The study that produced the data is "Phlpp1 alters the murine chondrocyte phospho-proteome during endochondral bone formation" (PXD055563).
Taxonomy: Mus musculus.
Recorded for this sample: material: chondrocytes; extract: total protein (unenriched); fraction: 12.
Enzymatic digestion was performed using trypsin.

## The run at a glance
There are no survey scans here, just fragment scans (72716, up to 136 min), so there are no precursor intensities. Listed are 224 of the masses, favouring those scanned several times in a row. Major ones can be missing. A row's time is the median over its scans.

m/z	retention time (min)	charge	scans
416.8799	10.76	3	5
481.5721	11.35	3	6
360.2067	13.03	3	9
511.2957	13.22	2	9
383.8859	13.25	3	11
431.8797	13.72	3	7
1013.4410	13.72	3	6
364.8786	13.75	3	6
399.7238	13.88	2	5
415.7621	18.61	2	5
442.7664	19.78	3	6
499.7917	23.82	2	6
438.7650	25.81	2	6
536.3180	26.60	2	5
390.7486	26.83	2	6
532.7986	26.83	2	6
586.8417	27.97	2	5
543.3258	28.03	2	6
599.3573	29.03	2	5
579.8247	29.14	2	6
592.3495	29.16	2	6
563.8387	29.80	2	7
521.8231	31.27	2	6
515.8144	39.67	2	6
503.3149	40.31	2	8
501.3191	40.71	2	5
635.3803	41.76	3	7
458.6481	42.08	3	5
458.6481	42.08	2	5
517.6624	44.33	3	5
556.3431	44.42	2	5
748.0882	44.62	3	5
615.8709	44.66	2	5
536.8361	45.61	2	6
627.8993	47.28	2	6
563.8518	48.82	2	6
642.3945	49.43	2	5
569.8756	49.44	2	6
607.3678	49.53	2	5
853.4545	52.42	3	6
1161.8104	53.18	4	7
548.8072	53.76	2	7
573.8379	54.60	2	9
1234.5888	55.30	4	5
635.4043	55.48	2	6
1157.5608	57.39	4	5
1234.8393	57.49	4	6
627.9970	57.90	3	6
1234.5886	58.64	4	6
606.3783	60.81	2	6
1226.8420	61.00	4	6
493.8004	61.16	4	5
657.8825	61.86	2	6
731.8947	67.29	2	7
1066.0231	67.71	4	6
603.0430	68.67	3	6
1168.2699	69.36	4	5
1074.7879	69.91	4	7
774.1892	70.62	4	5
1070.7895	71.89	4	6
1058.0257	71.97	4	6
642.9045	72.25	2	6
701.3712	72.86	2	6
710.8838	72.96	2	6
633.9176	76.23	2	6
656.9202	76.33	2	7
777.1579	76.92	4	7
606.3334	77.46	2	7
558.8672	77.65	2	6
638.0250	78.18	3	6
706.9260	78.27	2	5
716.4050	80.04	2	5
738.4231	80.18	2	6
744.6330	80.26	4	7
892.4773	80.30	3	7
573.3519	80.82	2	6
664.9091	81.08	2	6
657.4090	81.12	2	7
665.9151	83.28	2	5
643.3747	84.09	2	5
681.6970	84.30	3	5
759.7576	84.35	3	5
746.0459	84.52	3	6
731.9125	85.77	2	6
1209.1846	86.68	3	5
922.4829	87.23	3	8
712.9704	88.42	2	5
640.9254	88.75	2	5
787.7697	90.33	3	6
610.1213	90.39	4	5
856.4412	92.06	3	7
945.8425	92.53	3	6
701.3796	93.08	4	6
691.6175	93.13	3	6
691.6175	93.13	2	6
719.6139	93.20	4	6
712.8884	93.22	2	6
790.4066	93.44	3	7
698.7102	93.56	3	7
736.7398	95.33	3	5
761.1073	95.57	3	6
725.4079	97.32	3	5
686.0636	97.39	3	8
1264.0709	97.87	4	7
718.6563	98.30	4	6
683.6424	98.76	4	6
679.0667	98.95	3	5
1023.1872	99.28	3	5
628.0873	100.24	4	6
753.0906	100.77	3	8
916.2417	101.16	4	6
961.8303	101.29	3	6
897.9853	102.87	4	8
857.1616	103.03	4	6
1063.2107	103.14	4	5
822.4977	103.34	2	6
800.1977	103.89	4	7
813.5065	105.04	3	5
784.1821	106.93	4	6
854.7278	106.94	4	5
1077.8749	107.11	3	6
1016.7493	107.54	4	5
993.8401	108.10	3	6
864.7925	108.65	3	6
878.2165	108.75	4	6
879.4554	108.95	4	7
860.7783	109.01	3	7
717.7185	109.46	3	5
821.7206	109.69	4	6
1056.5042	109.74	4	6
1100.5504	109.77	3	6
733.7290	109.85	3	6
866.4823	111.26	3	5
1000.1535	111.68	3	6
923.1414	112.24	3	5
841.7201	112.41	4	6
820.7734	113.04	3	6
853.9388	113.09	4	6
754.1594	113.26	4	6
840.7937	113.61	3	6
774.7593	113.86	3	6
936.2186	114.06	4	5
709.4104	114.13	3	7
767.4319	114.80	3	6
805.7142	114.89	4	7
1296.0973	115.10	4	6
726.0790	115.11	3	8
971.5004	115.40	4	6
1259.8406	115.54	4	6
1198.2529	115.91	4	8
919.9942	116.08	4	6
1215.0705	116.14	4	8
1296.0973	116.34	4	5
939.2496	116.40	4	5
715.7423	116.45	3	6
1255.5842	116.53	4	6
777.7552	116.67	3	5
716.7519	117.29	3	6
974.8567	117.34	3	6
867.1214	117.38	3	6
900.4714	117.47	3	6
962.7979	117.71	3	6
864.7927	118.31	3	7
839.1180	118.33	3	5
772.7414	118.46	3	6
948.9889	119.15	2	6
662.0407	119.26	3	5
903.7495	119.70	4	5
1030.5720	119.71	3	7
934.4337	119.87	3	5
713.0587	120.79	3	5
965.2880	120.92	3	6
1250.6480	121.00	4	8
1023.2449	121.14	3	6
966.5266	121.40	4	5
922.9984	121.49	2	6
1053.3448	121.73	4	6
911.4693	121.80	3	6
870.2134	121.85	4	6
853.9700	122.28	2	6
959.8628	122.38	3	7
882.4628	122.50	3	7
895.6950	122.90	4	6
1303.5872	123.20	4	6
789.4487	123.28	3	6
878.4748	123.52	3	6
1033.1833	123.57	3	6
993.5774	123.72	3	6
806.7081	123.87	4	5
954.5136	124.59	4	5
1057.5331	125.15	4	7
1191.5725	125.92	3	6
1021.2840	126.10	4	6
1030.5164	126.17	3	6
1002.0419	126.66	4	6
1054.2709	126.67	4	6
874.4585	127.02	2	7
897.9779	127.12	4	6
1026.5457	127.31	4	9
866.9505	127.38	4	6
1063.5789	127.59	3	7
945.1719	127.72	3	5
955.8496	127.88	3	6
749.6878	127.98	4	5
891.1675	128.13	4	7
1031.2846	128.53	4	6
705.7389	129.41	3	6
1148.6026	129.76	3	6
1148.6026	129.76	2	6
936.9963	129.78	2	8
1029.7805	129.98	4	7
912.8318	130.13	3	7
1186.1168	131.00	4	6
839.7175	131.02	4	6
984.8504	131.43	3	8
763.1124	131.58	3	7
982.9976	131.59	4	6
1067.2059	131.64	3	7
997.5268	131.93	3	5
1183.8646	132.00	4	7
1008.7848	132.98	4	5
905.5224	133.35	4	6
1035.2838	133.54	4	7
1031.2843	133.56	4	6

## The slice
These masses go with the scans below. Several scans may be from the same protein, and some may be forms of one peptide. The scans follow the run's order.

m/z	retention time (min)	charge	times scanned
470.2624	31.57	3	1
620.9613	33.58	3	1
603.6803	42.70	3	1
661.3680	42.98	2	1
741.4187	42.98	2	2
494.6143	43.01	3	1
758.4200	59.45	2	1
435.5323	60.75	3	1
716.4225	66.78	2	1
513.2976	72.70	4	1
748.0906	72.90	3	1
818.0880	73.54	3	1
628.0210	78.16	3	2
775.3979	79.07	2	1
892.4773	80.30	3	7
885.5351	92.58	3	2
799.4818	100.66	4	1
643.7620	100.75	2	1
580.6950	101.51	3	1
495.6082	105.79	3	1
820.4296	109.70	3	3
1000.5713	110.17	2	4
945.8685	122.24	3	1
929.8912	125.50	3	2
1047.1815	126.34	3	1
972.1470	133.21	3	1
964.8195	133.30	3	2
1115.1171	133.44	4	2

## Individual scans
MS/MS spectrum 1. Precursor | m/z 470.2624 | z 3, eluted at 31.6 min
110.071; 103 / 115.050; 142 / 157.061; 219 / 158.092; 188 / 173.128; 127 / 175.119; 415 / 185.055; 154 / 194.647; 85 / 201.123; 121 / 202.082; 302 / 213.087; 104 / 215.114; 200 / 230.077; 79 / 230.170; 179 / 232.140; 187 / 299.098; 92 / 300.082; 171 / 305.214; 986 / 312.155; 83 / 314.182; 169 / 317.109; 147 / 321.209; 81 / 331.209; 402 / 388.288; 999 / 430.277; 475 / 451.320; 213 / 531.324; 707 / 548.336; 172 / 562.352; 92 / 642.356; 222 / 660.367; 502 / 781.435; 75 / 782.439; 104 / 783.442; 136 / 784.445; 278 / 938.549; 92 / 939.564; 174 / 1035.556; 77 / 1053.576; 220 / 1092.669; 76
Identified fragments:
y1	175.119
y2	232.140
y3	331.209
y4	430.277
y5	531.324
y6	660.367
y7	1092.669
b2	202.082
b3	317.109
y1-NH3	158.092
y2-NH3	215.114
y3-NH3	314.182
y6-H2O	642.356
b2-NH3	185.055
b3-H2O	299.098
b3-NH3	300.082
int TV-CO	173.128
int TV	201.123
int ND	230.077
int DK[TMTpro]	548.336
int K[TMTpro]E	562.352
tag ion	305.214
Best match: SNDK[TMTpro]ETVVGR (confident)
From: Cation-dependent mannose-6-phosphate receptor (M6pr, P24668)

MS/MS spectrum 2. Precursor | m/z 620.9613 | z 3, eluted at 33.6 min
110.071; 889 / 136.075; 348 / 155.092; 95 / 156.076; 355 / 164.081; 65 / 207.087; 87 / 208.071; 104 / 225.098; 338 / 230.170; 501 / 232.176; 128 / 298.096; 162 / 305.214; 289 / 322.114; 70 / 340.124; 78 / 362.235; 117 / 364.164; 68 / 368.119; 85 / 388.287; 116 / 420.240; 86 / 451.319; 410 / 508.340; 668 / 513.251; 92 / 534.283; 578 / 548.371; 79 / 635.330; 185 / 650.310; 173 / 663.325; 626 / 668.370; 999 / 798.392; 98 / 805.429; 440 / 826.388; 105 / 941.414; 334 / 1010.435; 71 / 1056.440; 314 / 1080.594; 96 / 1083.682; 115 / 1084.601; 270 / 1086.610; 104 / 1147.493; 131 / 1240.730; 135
Identified fragments:
y1	451.319
y2	508.340
y3	668.370
y4	805.429
b1	362.235
b3	534.283
b4	663.325
b5	826.388
b6	941.414
b7	1056.440
a4	635.330
a5	798.392
int HC[Carbamidomethyl]	298.096
int DN[Deamidated]H	368.119
immonium H	110.071
immonium Y	136.075
tag ion	305.214
Best match: [TMTpro]-GGDEYDN[Deamidated]HC[Carbamidomethyl]GK[TMTpro] (confident)
From: Cation-dependent mannose-6-phosphate receptor (M6pr, P24668)

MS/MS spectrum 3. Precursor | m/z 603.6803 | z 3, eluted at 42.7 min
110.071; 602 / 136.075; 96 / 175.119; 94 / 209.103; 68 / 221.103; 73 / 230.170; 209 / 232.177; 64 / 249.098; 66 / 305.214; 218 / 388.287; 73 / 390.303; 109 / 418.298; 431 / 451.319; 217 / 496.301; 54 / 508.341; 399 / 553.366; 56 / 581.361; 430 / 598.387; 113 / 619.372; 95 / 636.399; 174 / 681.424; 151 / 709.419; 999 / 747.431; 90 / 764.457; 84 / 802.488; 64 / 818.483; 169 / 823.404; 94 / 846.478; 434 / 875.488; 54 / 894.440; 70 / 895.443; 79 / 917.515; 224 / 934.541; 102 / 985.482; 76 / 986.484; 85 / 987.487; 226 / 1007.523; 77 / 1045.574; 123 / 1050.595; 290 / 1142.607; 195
Identified fragments:
y1	451.319
y2	508.341
y3	636.399
y4	764.457
b1	418.298
b2	581.361
b3	709.419
b4	846.478
b5	917.515
b6	1045.574
y3-NH3	619.372
y4-NH3	747.431
y5-NH3	875.488
a1	390.303
a2	553.366
a3	681.424
a4	818.483
int HA	209.103
immonium H	110.071
immonium Y	136.075
tag ion	305.214
Best match: [TMTpro]-LYQHAQQQGK[TMTpro] (confident)
From: Latent-transforming growth factor beta-binding protein 1 (Ltbp1, Q8CG19)

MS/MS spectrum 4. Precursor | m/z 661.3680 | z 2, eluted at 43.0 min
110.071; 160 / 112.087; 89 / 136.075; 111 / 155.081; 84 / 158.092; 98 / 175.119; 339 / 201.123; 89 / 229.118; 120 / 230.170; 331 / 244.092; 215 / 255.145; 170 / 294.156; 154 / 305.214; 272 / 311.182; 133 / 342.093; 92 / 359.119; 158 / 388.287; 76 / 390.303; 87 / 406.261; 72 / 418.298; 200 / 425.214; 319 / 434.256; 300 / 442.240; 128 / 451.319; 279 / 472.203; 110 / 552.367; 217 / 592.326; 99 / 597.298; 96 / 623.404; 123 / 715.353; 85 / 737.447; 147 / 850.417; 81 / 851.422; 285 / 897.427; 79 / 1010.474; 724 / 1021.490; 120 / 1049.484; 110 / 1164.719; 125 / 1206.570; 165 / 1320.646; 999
Identified fragments:
y1	451.319
y2	552.367
y3	623.404
y4	737.447
b2	229.118
b4	472.203
a2	201.123
tag ion	305.214
Best match: LDQDINATK[TMTpro] (fairly confident)
From: Cdc42-interacting protein 4 (Trip10, Q8CJ53)

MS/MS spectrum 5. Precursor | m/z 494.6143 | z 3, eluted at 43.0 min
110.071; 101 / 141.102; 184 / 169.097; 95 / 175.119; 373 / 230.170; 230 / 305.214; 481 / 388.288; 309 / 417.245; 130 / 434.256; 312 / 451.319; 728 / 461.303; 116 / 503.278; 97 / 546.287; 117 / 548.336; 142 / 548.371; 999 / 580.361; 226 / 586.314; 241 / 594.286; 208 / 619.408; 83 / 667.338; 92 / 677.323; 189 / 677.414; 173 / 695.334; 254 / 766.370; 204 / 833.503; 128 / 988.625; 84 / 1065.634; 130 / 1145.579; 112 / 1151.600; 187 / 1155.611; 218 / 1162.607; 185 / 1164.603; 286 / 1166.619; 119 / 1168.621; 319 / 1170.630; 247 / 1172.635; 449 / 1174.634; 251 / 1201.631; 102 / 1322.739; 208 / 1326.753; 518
Identified fragments:
y1	451.319
y2	548.371
y3	619.408
b1	434.256
b2	594.286
b3	695.334
b4	766.370
b3-H2O	677.323
a3	667.338
tag ion	305.214
Best match: [TMTpro]-EC[Carbamidomethyl]TAPAPK[TMTpro] (confident)
From: Netrin receptor UNC5C (Unc5c, O08747)

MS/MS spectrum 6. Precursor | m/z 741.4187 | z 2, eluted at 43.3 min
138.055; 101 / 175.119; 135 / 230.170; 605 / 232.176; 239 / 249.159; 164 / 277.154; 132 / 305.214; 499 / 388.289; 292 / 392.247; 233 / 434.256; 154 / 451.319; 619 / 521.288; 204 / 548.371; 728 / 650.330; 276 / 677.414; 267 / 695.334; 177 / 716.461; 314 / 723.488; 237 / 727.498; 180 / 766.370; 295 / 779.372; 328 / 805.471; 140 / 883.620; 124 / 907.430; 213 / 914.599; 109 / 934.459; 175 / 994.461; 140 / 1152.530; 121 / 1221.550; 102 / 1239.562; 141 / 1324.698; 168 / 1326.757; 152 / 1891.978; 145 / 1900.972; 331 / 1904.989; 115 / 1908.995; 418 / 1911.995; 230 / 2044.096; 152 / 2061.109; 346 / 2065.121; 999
The same neutral mass as scan 5, in a different charge state and at about the same time. Recurring here: that scan's b1, b3, b4, y1 and y2.
Identified fragments:
y1	451.319
y2	548.371
y4	716.461
b1	434.256
b3	695.334
b4	766.370
b6	934.459
tag ion	305.214
Best match: [TMTpro]-EC[Carbamidomethyl]TAPAPK[TMTpro] (confident)
From: Netrin receptor UNC5C (Unc5c, O08747)

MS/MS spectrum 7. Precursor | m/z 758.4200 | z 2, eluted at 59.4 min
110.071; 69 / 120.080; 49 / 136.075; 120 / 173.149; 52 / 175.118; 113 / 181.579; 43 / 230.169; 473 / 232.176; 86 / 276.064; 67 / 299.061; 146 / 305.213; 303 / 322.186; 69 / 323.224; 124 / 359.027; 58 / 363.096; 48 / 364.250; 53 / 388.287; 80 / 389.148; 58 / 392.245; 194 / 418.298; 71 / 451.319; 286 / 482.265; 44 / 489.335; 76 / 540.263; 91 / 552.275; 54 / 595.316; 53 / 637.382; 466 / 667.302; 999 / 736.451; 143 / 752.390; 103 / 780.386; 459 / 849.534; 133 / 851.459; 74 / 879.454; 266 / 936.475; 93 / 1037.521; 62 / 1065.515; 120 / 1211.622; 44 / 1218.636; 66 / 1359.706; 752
Identified fragments:
y1	451.319
y3	637.382
y4	736.451
y5	849.534
b1	392.245
b2	552.275
b3	667.302
b4	780.386
b5	879.454
b6	936.475
b7	1065.515
a1	364.250
a4	752.390
a5	851.459
a7	1037.521
int C[Carbamidomethyl]D	276.064
int C[Carbamidomethyl]DL	389.148
tag ion	305.213
Best match: [TMTpro]-SC[Carbamidomethyl]DLVGEK[TMTpro] (confident)
From: Cation-dependent mannose-6-phosphate receptor (M6pr, P24668)

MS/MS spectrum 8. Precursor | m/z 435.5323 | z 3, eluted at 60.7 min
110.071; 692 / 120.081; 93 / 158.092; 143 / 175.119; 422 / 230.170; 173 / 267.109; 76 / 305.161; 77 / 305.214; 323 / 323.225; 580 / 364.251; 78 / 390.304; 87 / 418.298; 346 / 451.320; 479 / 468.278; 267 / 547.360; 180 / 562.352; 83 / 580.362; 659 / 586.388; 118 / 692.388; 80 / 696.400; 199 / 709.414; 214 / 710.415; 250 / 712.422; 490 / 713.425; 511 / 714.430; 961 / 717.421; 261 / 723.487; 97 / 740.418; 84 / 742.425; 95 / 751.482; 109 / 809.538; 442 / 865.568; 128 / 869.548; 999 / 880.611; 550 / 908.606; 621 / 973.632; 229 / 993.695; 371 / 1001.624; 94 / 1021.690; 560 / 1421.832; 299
Identified fragments: none
Best match: no confident match

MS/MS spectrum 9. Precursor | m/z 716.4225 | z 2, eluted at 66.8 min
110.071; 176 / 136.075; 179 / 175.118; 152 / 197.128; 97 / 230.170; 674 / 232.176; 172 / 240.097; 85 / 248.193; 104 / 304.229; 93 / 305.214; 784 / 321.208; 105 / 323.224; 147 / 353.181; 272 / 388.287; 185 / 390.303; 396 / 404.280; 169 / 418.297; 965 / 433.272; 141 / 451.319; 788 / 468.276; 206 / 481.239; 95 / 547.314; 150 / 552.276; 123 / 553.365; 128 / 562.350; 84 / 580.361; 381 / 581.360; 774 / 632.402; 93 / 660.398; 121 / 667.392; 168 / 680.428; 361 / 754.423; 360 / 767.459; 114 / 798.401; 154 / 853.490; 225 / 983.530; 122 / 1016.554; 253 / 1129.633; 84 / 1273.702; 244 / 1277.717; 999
Identified fragments: none
Best match: no peptide assigned

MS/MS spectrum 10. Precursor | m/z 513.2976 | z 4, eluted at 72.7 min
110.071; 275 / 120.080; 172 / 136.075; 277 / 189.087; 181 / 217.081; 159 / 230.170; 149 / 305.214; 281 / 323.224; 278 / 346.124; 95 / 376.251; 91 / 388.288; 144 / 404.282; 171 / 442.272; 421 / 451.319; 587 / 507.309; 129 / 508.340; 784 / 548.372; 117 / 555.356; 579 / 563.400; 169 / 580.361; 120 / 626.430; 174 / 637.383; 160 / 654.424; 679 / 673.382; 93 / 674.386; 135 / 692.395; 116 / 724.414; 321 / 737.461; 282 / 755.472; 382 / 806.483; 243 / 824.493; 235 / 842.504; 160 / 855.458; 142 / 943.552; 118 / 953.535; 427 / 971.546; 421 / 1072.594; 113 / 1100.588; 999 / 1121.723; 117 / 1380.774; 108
Identified fragments:
y1	451.319
y2	508.340
y3	637.383
y4	724.414
b1	442.272
b2	555.356
b3	654.424
b4	755.472
b5	842.504
b6	971.546
b7	1100.588
b4-H2O	737.461
b5-H2O	824.493
b6-H2O	953.535
a3	626.430
a6	943.552
a7	1072.594
int TS	189.087
int SE	217.081
int SEE	346.124
immonium H	110.071
tag ion	305.214
Best match: [TMTpro]-HLVTSEELISEGK[TMTpro] (confident)
From: ADP-sugar pyrophosphatase (Nudt5, Q9JKX6)

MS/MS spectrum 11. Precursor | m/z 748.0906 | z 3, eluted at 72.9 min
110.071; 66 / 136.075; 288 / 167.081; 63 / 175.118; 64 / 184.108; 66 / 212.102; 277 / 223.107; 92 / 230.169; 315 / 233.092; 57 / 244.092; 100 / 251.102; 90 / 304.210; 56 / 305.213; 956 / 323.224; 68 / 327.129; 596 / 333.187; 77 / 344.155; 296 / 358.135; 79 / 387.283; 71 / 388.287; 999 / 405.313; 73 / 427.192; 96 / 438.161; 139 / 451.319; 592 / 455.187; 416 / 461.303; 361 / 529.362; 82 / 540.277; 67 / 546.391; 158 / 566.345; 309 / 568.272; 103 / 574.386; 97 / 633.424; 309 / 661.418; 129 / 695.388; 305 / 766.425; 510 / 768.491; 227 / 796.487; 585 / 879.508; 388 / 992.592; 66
Identified fragments:
y1	451.319
y2	566.345
y3	695.388
y4	766.425
y5	879.508
y6	992.592
b2	251.102
b4	796.487
b2-H2O	233.092
a2	223.107
a4	768.491
int PND	327.129
int NDQ	358.135
int PNDQ	455.187
int PNDQI	568.272
int SLK[TMTpro]	633.424
immonium Y	136.075
tag ion	305.213
Best match: YSLK[TMTpro]PNDQILAEDK[TMTpro] (confident)
From: Adenosine kinase (Adk, P55264)

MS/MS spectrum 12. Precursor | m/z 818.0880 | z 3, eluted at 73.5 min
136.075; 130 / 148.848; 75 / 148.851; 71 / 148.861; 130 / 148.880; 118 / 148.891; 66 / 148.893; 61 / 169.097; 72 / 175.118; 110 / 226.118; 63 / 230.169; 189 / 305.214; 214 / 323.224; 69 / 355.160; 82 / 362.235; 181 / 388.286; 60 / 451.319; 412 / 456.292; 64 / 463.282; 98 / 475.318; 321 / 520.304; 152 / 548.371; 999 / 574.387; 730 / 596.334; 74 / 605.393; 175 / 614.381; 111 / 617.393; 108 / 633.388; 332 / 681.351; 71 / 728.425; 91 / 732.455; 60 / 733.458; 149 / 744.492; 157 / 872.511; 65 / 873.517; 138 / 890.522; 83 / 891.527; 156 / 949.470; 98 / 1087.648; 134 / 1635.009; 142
Identified fragments:
y1	451.319
y2	614.381
y3	728.425
b1	362.235
b2	475.318
b3	574.387
int PAG	226.118
int PAGE	355.160
immonium Y	136.075
tag ion	305.214
Best match: [TMTpro]-GLVPAGESSYDTGGENYK[TMTpro] (fairly confident)
From: Latent-transforming growth factor beta-binding protein 1 (Ltbp1, Q8CG19)

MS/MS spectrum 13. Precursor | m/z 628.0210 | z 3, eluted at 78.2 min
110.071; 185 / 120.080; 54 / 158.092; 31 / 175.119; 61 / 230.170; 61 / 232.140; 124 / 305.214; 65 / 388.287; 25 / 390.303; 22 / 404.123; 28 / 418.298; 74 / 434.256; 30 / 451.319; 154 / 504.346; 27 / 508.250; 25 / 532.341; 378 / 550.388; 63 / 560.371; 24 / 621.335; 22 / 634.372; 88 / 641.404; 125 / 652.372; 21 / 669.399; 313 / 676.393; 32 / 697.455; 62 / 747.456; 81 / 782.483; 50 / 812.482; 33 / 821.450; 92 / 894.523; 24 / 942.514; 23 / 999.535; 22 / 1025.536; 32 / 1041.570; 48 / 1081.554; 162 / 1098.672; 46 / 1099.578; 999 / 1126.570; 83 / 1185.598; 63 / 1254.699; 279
Identified fragments:
y1	451.319
y2	550.388
y3	697.455
y4	812.482
b1	418.298
b2	532.341
b3	669.399
b4	782.483
b5	942.514
b6	999.535
b8	1185.598
b3-NH3	652.372
a1	390.303
a2	504.346
a3	641.404
int C[Carbamidomethyl]GAD	404.123
immonium H	110.071
immonium F	120.080
tag ion	305.214
Best match: [TMTpro]-LNHLC[Carbamidomethyl]GADFVK[TMTpro] (confident)
From: Phosphoacetylglucosamine mutase (Pgm3, Q9CYR6)
Looks chimeric with: [TMTpro]-ESLLFEGR [z=2] - y1 175.119, y2 232.140, y4 508.250, y5 621.335, b3 634.372, b4 747.456, y7 821.450, b5 894.523

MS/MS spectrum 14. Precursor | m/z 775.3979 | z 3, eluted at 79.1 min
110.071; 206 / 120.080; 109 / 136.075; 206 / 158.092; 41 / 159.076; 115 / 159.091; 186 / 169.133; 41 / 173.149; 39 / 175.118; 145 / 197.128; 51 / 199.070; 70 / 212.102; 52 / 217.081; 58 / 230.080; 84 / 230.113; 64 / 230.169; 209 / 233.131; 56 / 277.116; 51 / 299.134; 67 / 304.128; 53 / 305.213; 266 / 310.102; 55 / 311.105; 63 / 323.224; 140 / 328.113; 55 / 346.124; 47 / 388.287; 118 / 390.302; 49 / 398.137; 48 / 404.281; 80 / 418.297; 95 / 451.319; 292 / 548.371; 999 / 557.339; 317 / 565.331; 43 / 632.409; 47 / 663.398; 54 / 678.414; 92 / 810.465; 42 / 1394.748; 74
Identified fragments: none
Best match: unidentified

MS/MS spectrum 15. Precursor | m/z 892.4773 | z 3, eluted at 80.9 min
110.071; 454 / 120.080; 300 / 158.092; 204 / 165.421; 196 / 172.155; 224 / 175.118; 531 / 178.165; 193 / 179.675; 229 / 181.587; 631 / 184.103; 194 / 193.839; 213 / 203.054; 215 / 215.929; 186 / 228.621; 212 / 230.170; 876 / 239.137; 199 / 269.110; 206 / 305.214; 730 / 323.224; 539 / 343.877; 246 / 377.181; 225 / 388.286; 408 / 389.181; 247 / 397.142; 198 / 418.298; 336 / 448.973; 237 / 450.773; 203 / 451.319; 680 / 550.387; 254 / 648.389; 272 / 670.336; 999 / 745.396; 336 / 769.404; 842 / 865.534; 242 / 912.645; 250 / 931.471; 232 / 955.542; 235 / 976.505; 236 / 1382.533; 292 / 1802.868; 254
Identified fragments: none
Best match: no peptide assigned

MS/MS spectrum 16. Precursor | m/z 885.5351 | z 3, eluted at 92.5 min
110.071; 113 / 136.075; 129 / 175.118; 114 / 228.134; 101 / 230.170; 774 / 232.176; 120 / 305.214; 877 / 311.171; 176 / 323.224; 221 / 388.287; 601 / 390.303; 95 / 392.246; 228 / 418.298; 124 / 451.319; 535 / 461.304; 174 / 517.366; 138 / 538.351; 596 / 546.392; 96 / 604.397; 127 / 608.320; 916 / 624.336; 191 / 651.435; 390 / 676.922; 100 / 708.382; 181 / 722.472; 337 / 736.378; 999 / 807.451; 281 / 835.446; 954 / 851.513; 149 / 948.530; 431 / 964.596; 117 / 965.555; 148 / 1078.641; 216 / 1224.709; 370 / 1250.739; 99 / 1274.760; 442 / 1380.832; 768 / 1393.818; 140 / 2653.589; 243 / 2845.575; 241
Identified fragments:
y1	451.319
y2	538.351
y3	651.435
y4	722.472
y5	851.513
y6	964.596
y7	1078.641
y9	1274.760
b1	392.246
b3	608.320
b4	736.378
b5	835.446
b6	948.530
b7	1380.832
a4	708.382
a5	807.451
int QV	228.134
int PVN	311.171
int IK[TMTpro]	546.392
int PVNLEA	624.336
tag ion	305.214
Best match: [TMTpro]-STDQVIK[TMTpro]PVNLEALSK[TMTpro] (confident)
From: Protein-tyrosine sulfotransferase 2 (Tpst2, O88856)

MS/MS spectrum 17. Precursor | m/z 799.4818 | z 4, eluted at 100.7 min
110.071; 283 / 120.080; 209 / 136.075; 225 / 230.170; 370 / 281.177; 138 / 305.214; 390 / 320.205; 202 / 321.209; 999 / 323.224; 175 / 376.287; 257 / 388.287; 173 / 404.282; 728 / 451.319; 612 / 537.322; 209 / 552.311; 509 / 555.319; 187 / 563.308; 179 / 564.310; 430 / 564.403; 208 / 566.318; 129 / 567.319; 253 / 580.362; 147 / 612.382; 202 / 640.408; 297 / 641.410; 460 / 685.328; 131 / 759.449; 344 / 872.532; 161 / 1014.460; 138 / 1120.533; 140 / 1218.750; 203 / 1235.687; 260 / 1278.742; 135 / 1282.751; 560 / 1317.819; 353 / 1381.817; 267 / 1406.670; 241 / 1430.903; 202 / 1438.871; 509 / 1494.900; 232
Identified fragments:
y1	451.319
y2	580.362
y7	1438.871
b6	1282.751
b7	1381.817
b8	1494.900
b6-CH4SO	1218.750
b7-CH4SO	1317.819
b8-CH4SO	1430.903
immonium Y	136.075
tag ion	305.214
Best match: [TMTpro]-MK[TMTpro]PLM[Oxidation]GVIYVPLTDK[TMTpro]EK[TMTpro] (tentative); alternatively [TMTpro]-M[Oxidation]K[TMTpro]PLMGVIYVPLTDK[TMTpro]EK[TMTpro] (tentative)
These differ only in where the modification sits.
From: Protein-L-isoaspartate(D-aspartate) O-methyltransferase (Pcmt1, P23506)

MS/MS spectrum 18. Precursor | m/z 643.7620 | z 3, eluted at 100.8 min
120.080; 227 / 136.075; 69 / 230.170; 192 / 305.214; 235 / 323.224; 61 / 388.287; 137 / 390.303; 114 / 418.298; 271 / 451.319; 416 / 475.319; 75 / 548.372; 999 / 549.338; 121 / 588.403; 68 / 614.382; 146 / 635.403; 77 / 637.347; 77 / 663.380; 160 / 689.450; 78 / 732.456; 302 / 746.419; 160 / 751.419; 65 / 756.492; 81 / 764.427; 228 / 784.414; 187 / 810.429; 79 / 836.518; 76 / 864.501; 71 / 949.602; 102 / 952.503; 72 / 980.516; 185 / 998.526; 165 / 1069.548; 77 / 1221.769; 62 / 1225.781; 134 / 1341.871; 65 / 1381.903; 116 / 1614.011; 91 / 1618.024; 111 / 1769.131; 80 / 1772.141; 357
Identified fragments:
y1	451.319
y2	548.372
y6	1341.871
y8++	756.492
b1	418.298
b2	475.319
b3	588.403
b4	689.450
b5	836.518
b6	949.602
b7	1381.903
a1	390.303
immonium F	120.080
tag ion	305.214
Best match: [TMTpro]-LGLTFLK[TMTpro]PK[TMTpro] (confident)
From: Tubulin-specific chaperone D (Tbcd, Q8BYA0)
Looks chimeric with: [TMTpro]-IMNTFSVVPSPK[TMTpro] [z=3] - b2 549.338, y3 635.403, b3 663.380, y4 732.456, b4 764.427, b6 998.526

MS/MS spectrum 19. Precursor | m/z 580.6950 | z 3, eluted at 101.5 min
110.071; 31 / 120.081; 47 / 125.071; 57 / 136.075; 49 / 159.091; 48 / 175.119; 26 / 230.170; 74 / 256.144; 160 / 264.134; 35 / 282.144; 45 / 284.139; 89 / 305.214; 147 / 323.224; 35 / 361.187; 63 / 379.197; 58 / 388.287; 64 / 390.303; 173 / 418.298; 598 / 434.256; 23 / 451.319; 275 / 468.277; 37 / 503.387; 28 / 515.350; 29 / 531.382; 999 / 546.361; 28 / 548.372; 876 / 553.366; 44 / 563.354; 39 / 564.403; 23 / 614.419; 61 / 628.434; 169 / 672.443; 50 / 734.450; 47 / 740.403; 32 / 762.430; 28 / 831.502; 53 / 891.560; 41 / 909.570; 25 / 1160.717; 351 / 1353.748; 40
Identified fragments:
y1	451.319
y2	548.372
y3	734.450
y4	831.502
b1	418.298
b2	531.382
b3	628.434
b6	909.570
b6-H2O	891.560
a1	390.303
a2	503.387
int PW-CO	256.144
int PPS-H2O	264.134
int PPS	282.144
int PW	284.139
int PPPS	379.197
immonium W	159.091
tag ion	305.214
Best match: [TMTpro]-ILPPPSPWPK[TMTpro] (confident)
From: ADP-ribosylation factor-binding protein GGA2 (Gga2, Q6P5E6)

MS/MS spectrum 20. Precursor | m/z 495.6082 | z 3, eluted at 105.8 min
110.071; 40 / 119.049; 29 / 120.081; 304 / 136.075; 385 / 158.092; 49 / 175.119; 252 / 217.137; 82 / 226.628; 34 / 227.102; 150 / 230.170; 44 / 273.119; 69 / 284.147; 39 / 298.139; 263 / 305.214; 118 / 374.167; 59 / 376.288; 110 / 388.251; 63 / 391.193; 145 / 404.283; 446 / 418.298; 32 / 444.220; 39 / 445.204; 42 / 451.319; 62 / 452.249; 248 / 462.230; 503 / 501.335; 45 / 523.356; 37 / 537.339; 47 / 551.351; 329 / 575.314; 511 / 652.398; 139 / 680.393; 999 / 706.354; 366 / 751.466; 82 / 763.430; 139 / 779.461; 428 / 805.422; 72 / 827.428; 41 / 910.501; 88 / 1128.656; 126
Identified fragments:
y1	175.119
y3	391.193
y4	462.230
y5	575.314
y6	706.354
y7	805.422
b1	404.283
b2	551.351
b3	680.393
b4	779.461
b5	910.501
y1-NH3	158.092
y2-NH3	273.119
y3-NH3	374.167
y4-H2O	444.220
y4-NH3	445.204
a1	376.288
a2	523.356
a3	652.398
a4	751.466
immonium F	120.081
tag ion	305.214
Best match: [TMTpro]-VFEVMLATDR (confident)
From: Protein-L-isoaspartate(D-aspartate) O-methyltransferase (Pcmt1, P23506)

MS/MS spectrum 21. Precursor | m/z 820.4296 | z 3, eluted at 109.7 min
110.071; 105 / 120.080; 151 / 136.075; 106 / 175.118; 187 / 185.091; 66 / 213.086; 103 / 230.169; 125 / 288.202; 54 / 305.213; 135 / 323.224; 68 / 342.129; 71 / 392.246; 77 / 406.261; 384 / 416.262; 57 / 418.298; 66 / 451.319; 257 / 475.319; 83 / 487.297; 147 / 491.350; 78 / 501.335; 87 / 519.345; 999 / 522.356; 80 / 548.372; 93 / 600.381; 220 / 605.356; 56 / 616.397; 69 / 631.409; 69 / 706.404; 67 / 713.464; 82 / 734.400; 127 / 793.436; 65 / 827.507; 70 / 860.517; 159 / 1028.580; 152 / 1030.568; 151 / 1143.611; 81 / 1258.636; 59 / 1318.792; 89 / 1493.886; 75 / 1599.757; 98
Identified fragments:
y1	175.118
y2	288.202
y3	416.262
y4	487.297
y5	600.381
y7	827.507
y9	1028.580
y10	1143.611
y11	1258.636
y14	1599.757
b1	406.261
b2	519.345
b3	616.397
b5	860.517
b2-H2O	501.335
a2	491.350
int PD-CO	185.091
int PD	213.086
int PDE	342.129
immonium F	120.080
tag ion	305.213
Best match: [TMTpro]-TLPPFPDEDDSNNILAQIR (confident)
From: Junction-mediating and -regulatory protein (Jmy, Q9QXM1)

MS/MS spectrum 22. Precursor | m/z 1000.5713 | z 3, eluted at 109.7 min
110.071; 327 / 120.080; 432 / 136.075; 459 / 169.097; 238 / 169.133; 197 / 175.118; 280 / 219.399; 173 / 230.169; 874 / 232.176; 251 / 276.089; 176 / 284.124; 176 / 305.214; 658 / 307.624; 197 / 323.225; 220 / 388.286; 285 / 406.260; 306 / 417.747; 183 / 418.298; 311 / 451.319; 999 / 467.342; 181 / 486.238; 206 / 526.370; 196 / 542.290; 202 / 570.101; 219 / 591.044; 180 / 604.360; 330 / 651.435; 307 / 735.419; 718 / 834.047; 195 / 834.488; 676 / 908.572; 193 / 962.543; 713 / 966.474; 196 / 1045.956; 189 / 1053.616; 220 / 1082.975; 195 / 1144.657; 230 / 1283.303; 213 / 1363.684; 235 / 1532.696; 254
Identified fragments: none
Best match: unidentified

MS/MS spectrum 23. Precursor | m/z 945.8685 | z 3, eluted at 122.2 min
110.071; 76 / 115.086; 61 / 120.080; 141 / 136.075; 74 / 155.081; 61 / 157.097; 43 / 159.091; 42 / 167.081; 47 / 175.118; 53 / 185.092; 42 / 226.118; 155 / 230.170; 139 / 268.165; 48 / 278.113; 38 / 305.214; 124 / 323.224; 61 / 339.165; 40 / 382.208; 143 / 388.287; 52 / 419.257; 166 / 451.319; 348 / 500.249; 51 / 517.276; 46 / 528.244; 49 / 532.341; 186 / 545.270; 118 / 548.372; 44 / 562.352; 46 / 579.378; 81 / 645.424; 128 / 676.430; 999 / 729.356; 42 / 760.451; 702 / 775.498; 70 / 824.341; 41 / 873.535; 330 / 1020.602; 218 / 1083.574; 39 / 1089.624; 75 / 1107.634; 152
Identified fragments:
y1	451.319
y2	579.378
y3	676.430
y4	775.498
b1	419.257
b2	532.341
b3	645.424
b4	760.451
b5	873.535
b6	1020.602
b7	1107.634
y2-NH3	562.352
b7-H2O	1089.624
int PG	155.081
int SP-CO	157.097
int SP-H2O	167.081
int SP	185.092
int PQ	226.118
int PGL	268.165
int NY	278.113
int PSPG	339.165
int PGLN	382.208
int PGLNY	545.270
immonium F	120.080
immonium Y	136.075
tag ion	305.214
Best match: [TMTpro]-NLLDLFSPQPSPGLNYVPQK[TMTpro] (confident)
From: ADP-ribosylation factor-binding protein GGA2 (Gga2, Q6P5E6)

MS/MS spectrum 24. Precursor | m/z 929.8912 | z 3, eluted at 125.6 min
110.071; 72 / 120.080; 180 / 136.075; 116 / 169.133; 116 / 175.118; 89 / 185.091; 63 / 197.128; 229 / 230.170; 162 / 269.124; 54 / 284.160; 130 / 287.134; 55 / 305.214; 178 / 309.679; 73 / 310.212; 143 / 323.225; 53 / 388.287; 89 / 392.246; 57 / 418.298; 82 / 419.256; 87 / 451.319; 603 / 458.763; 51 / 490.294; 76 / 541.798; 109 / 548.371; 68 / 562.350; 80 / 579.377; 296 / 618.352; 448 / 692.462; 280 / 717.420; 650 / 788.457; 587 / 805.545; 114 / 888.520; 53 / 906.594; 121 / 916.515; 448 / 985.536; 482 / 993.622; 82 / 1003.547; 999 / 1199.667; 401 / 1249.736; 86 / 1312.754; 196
Identified fragments:
y1	451.319
y2	579.377
y3	692.462
y4	805.545
y5	906.594
y6	993.622
y10	1249.736
b1	419.256
b2	490.294
b3	618.352
b4	717.420
b5	788.457
b6	916.515
b7	1003.547
b9	1199.667
b10	1312.754
y2-NH3	562.350
b7-H2O	985.536
a6	888.520
int PV-CO	169.133
int SP	185.091
int PV	197.128
int AQS-H2O	269.124
int SPV	284.160
int AQS	287.134
int PVL	310.212
tag ion	305.214
Best match: [TMTpro]-NAQVAQSPVLLLGGAASTLLQK[TMTpro] (confident)
From: 2-hydroxyacyl-CoA lyase 2 (Ilvbl, Q8BU33)

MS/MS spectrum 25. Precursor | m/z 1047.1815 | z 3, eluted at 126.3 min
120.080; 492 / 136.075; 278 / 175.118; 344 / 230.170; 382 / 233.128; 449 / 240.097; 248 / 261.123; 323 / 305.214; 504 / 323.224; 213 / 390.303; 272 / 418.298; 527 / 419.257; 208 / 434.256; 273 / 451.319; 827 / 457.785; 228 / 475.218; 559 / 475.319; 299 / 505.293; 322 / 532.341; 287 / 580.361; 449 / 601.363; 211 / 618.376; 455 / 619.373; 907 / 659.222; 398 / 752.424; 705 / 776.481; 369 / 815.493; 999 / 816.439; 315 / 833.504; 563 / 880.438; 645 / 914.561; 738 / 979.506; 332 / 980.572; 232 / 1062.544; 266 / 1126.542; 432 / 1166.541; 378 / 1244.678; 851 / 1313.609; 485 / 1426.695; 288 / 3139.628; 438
Identified fragments:
y1	175.118
y11	1166.541
y12	1313.609
y13	1426.695
b1	434.256
b2	505.293
b3	618.376
b5	880.438
b6	979.506
b7	1126.542
b5-CH4SO	816.439
b7-CH4SO	1062.544
int LM[Oxidation]DV	475.218
immonium F	120.080
immonium Y	136.075
tag ion	305.214
Best match: [TMTpro]-EALM[Oxidation]DVM[Oxidation]PYVDILFGNETEAATFAR (fairly confident)
From: Adenosine kinase (Adk, P55264)
Looks chimeric with: [TMTpro]-NLSPVVSNELLEQAFSQFGPVEK[TMTpro] [z=3] - y1 451.319, b2 532.341, y2 580.361, b3 619.373, y4 776.481, b5 815.493, y5 833.504, b6 914.561, y6 980.572, b9 1244.678

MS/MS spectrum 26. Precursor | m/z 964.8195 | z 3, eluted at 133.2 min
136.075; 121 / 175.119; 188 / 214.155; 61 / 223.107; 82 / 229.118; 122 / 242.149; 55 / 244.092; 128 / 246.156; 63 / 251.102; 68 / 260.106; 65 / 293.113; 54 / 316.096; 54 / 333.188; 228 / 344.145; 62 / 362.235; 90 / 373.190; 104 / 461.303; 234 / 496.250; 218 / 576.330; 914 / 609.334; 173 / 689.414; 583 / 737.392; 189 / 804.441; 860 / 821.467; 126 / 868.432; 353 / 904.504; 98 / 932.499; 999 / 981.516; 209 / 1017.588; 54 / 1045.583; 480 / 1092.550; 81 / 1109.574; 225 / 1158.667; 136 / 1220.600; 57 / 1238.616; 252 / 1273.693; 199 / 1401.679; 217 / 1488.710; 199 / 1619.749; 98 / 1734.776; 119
Identified fragments:
y1	175.119
y2	246.156
y3	333.188
y4	496.250
y5	609.334
y6	737.392
y7	868.432
y8	981.516
y9	1109.574
y10	1238.616
y11	1401.679
y12	1488.710
y13	1619.749
y14	1734.776
b1	362.235
b2	461.303
b3	576.330
b4	689.414
b5	804.441
b6	932.499
b7	1045.583
b8	1158.667
b9	1273.693
y9-NH3	1092.550
y10-H2O	1220.600
a6	904.504
a7	1017.588
int QL-CO	214.155
int SY-CO	223.107
int DL	229.118
int QL	242.149
int DQ	244.092
int SY	251.102
int MQ	260.106
int YE	293.113
int DLD	344.145
int QLM	373.190
immonium Y	136.075
Best match: [TMTpro]-GVDLDQLLDMSYEQLMQLYSAR (confident)
From: Small ribosomal subunit protein uS19 (Rps15, P62843)

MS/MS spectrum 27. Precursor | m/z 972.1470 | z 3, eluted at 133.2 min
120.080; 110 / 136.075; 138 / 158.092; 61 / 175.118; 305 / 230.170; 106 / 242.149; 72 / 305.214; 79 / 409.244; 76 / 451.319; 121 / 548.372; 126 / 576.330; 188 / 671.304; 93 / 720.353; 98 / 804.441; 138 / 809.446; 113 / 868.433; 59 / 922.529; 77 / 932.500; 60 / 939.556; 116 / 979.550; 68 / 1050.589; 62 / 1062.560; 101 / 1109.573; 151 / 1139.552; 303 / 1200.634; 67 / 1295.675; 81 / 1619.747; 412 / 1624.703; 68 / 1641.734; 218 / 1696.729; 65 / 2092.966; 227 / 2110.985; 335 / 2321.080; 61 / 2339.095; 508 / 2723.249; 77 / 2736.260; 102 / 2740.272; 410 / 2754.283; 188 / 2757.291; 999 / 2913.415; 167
Identified fragments:
y1	175.118
y7	868.433
y9	1109.573
y13	1619.747
y17	2110.985
y19	2339.095
b3	576.330
b5	804.441
b6	932.500
b9	1295.675
y1-NH3	158.092
y17-H2O	2092.966
y19-H2O	2321.080
int QL	242.149
immonium Y	136.075
tag ion	305.214
Best match: [TMTpro]-GVDLDQLLDMSYEQLMQLYSAR, carrying a sodium ion in place of a proton (+21.982 Da) at an undetermined site (tentative)
From: Small ribosomal subunit protein uS19 (Rps15, P62843), if the peptide is right

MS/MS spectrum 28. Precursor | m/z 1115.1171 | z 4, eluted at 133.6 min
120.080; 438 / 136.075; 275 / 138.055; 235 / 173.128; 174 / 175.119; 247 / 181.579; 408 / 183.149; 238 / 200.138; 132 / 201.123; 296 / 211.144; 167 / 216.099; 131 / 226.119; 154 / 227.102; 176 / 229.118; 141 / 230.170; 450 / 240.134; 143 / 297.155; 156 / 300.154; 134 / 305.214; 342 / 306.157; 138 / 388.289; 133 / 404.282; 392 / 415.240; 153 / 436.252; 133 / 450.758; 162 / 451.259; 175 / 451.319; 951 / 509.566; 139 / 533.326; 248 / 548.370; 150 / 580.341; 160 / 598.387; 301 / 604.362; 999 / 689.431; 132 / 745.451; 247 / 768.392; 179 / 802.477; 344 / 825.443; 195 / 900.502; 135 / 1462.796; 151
Identified fragments:
y1	451.319
b1	404.282
b2	533.326
b3	604.362
b6	900.502
int APQ	297.155
immonium F	120.080
tag ion	305.214
Best match: [TMTpro]-VEAPQALSENVLFGMGNPLLDISAVVDK[TMTpro]DFLDK[TMTpro] (tentative)
From: Adenosine kinase (Adk, P55264), if the peptide is right

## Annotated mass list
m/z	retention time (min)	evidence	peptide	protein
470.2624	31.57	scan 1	SNDK[TMTpro]ETVVGR	M6pr
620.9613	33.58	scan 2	[TMTpro]-GGDEYDN[Deamidated]HC[Carbamidomethyl]GK[TMTpro]	M6pr
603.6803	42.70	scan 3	[TMTpro]-LYQHAQQQGK[TMTpro]	Ltbp1
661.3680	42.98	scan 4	LDQDINATK[TMTpro]	Trip10
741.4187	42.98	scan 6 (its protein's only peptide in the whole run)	[TMTpro]-EC[Carbamidomethyl]TAPAPK[TMTpro]	Unc5c (rests on one peptide)
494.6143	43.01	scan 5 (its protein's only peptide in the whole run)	[TMTpro]-EC[Carbamidomethyl]TAPAPK[TMTpro]	Unc5c (rests on one peptide)
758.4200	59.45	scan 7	[TMTpro]-SC[Carbamidomethyl]DLVGEK[TMTpro]	M6pr
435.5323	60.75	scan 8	unassigned	-
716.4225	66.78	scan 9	unassigned	-
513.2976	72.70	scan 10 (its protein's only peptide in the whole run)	[TMTpro]-HLVTSEELISEGK[TMTpro]	Nudt5 (rests on one peptide)
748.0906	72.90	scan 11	YSLK[TMTpro]PNDQILAEDK[TMTpro]	Adk
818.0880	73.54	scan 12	[TMTpro]-GLVPAGESSYDTGGENYK[TMTpro]	Ltbp1
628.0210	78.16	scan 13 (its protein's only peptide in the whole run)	[TMTpro]-LNHLC[Carbamidomethyl]GADFVK[TMTpro]	Pgm3 (rests on one peptide)
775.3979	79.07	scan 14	unassigned	-
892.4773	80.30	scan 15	unassigned	-
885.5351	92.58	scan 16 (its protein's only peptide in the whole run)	[TMTpro]-STDQVIK[TMTpro]PVNLEALSK[TMTpro]	Tpst2 (rests on one peptide)
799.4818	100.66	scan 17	[TMTpro]-MK[TMTpro]PLM[Oxidation]GVIYVPLTDK[TMTpro]EK[TMTpro] (site uncertain)	Pcmt1
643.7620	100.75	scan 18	[TMTpro]-LGLTFLK[TMTpro]PK[TMTpro]	Tbcd
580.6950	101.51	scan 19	[TMTpro]-ILPPPSPWPK[TMTpro]	Gga2
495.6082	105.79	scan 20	[TMTpro]-VFEVMLATDR	Pcmt1
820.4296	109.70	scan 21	[TMTpro]-TLPPFPDEDDSNNILAQIR	Jmy
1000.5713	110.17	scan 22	unassigned	-
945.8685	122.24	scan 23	[TMTpro]-NLLDLFSPQPSPGLNYVPQK[TMTpro]	Gga2
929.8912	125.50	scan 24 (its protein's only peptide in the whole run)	[TMTpro]-NAQVAQSPVLLLGGAASTLLQK[TMTpro]	Ilvbl (rests on one peptide)
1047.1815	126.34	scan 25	[TMTpro]-EALM[Oxidation]DVM[Oxidation]PYVDILFGNETEAATFAR	Adk
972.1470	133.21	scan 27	[TMTpro]-GVDLDQLLDMSYEQLMQLYSAR with a sodium ion in place of a proton (+21.982 Da); the site is not settled (only a guess)	Rps15, if the peptide is right
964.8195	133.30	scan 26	[TMTpro]-GVDLDQLLDMSYEQLMQLYSAR	Rps15
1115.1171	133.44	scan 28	[TMTpro]-VEAPQALSENVLFGMGNPLLDISAVVDK[TMTpro]DFLDK[TMTpro] (uncertain)	Adk, if the peptide is right

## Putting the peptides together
- Scans 1, 2 and 7: 3 peptides of Cation-dependent mannose-6-phosphate receptor (M6pr, P24668). These scans cover residues 32-39, 97-106 and 125-135 of its 278 residues.
- Scans 3 and 12: 2 peptides of Latent-transforming growth factor beta-binding protein 1 (Ltbp1, Q8CG19). These scans cover residues 434-443 and 1397-1414 of its 1712 residues.
- Scans 11 and 25: 2 peptides of Adenosine kinase (Adk, P55264). These scans cover residues 47-60 and 224-248 of its 361 residues. Scan 28 may belong here too.
- Scans 17 and 20: 2 peptides of Protein-L-isoaspartate(D-aspartate) O-methyltransferase (Pcmt1, P23506). These scans cover residues 28-37 and 205-221 of its 227 residues.
- Scans 19 and 23: 2 peptides of ADP-ribosylation factor-binding protein GGA2 (Gga2, Q6P5E6). These scans cover residues 175-184 and 408-427 of its 603 residues.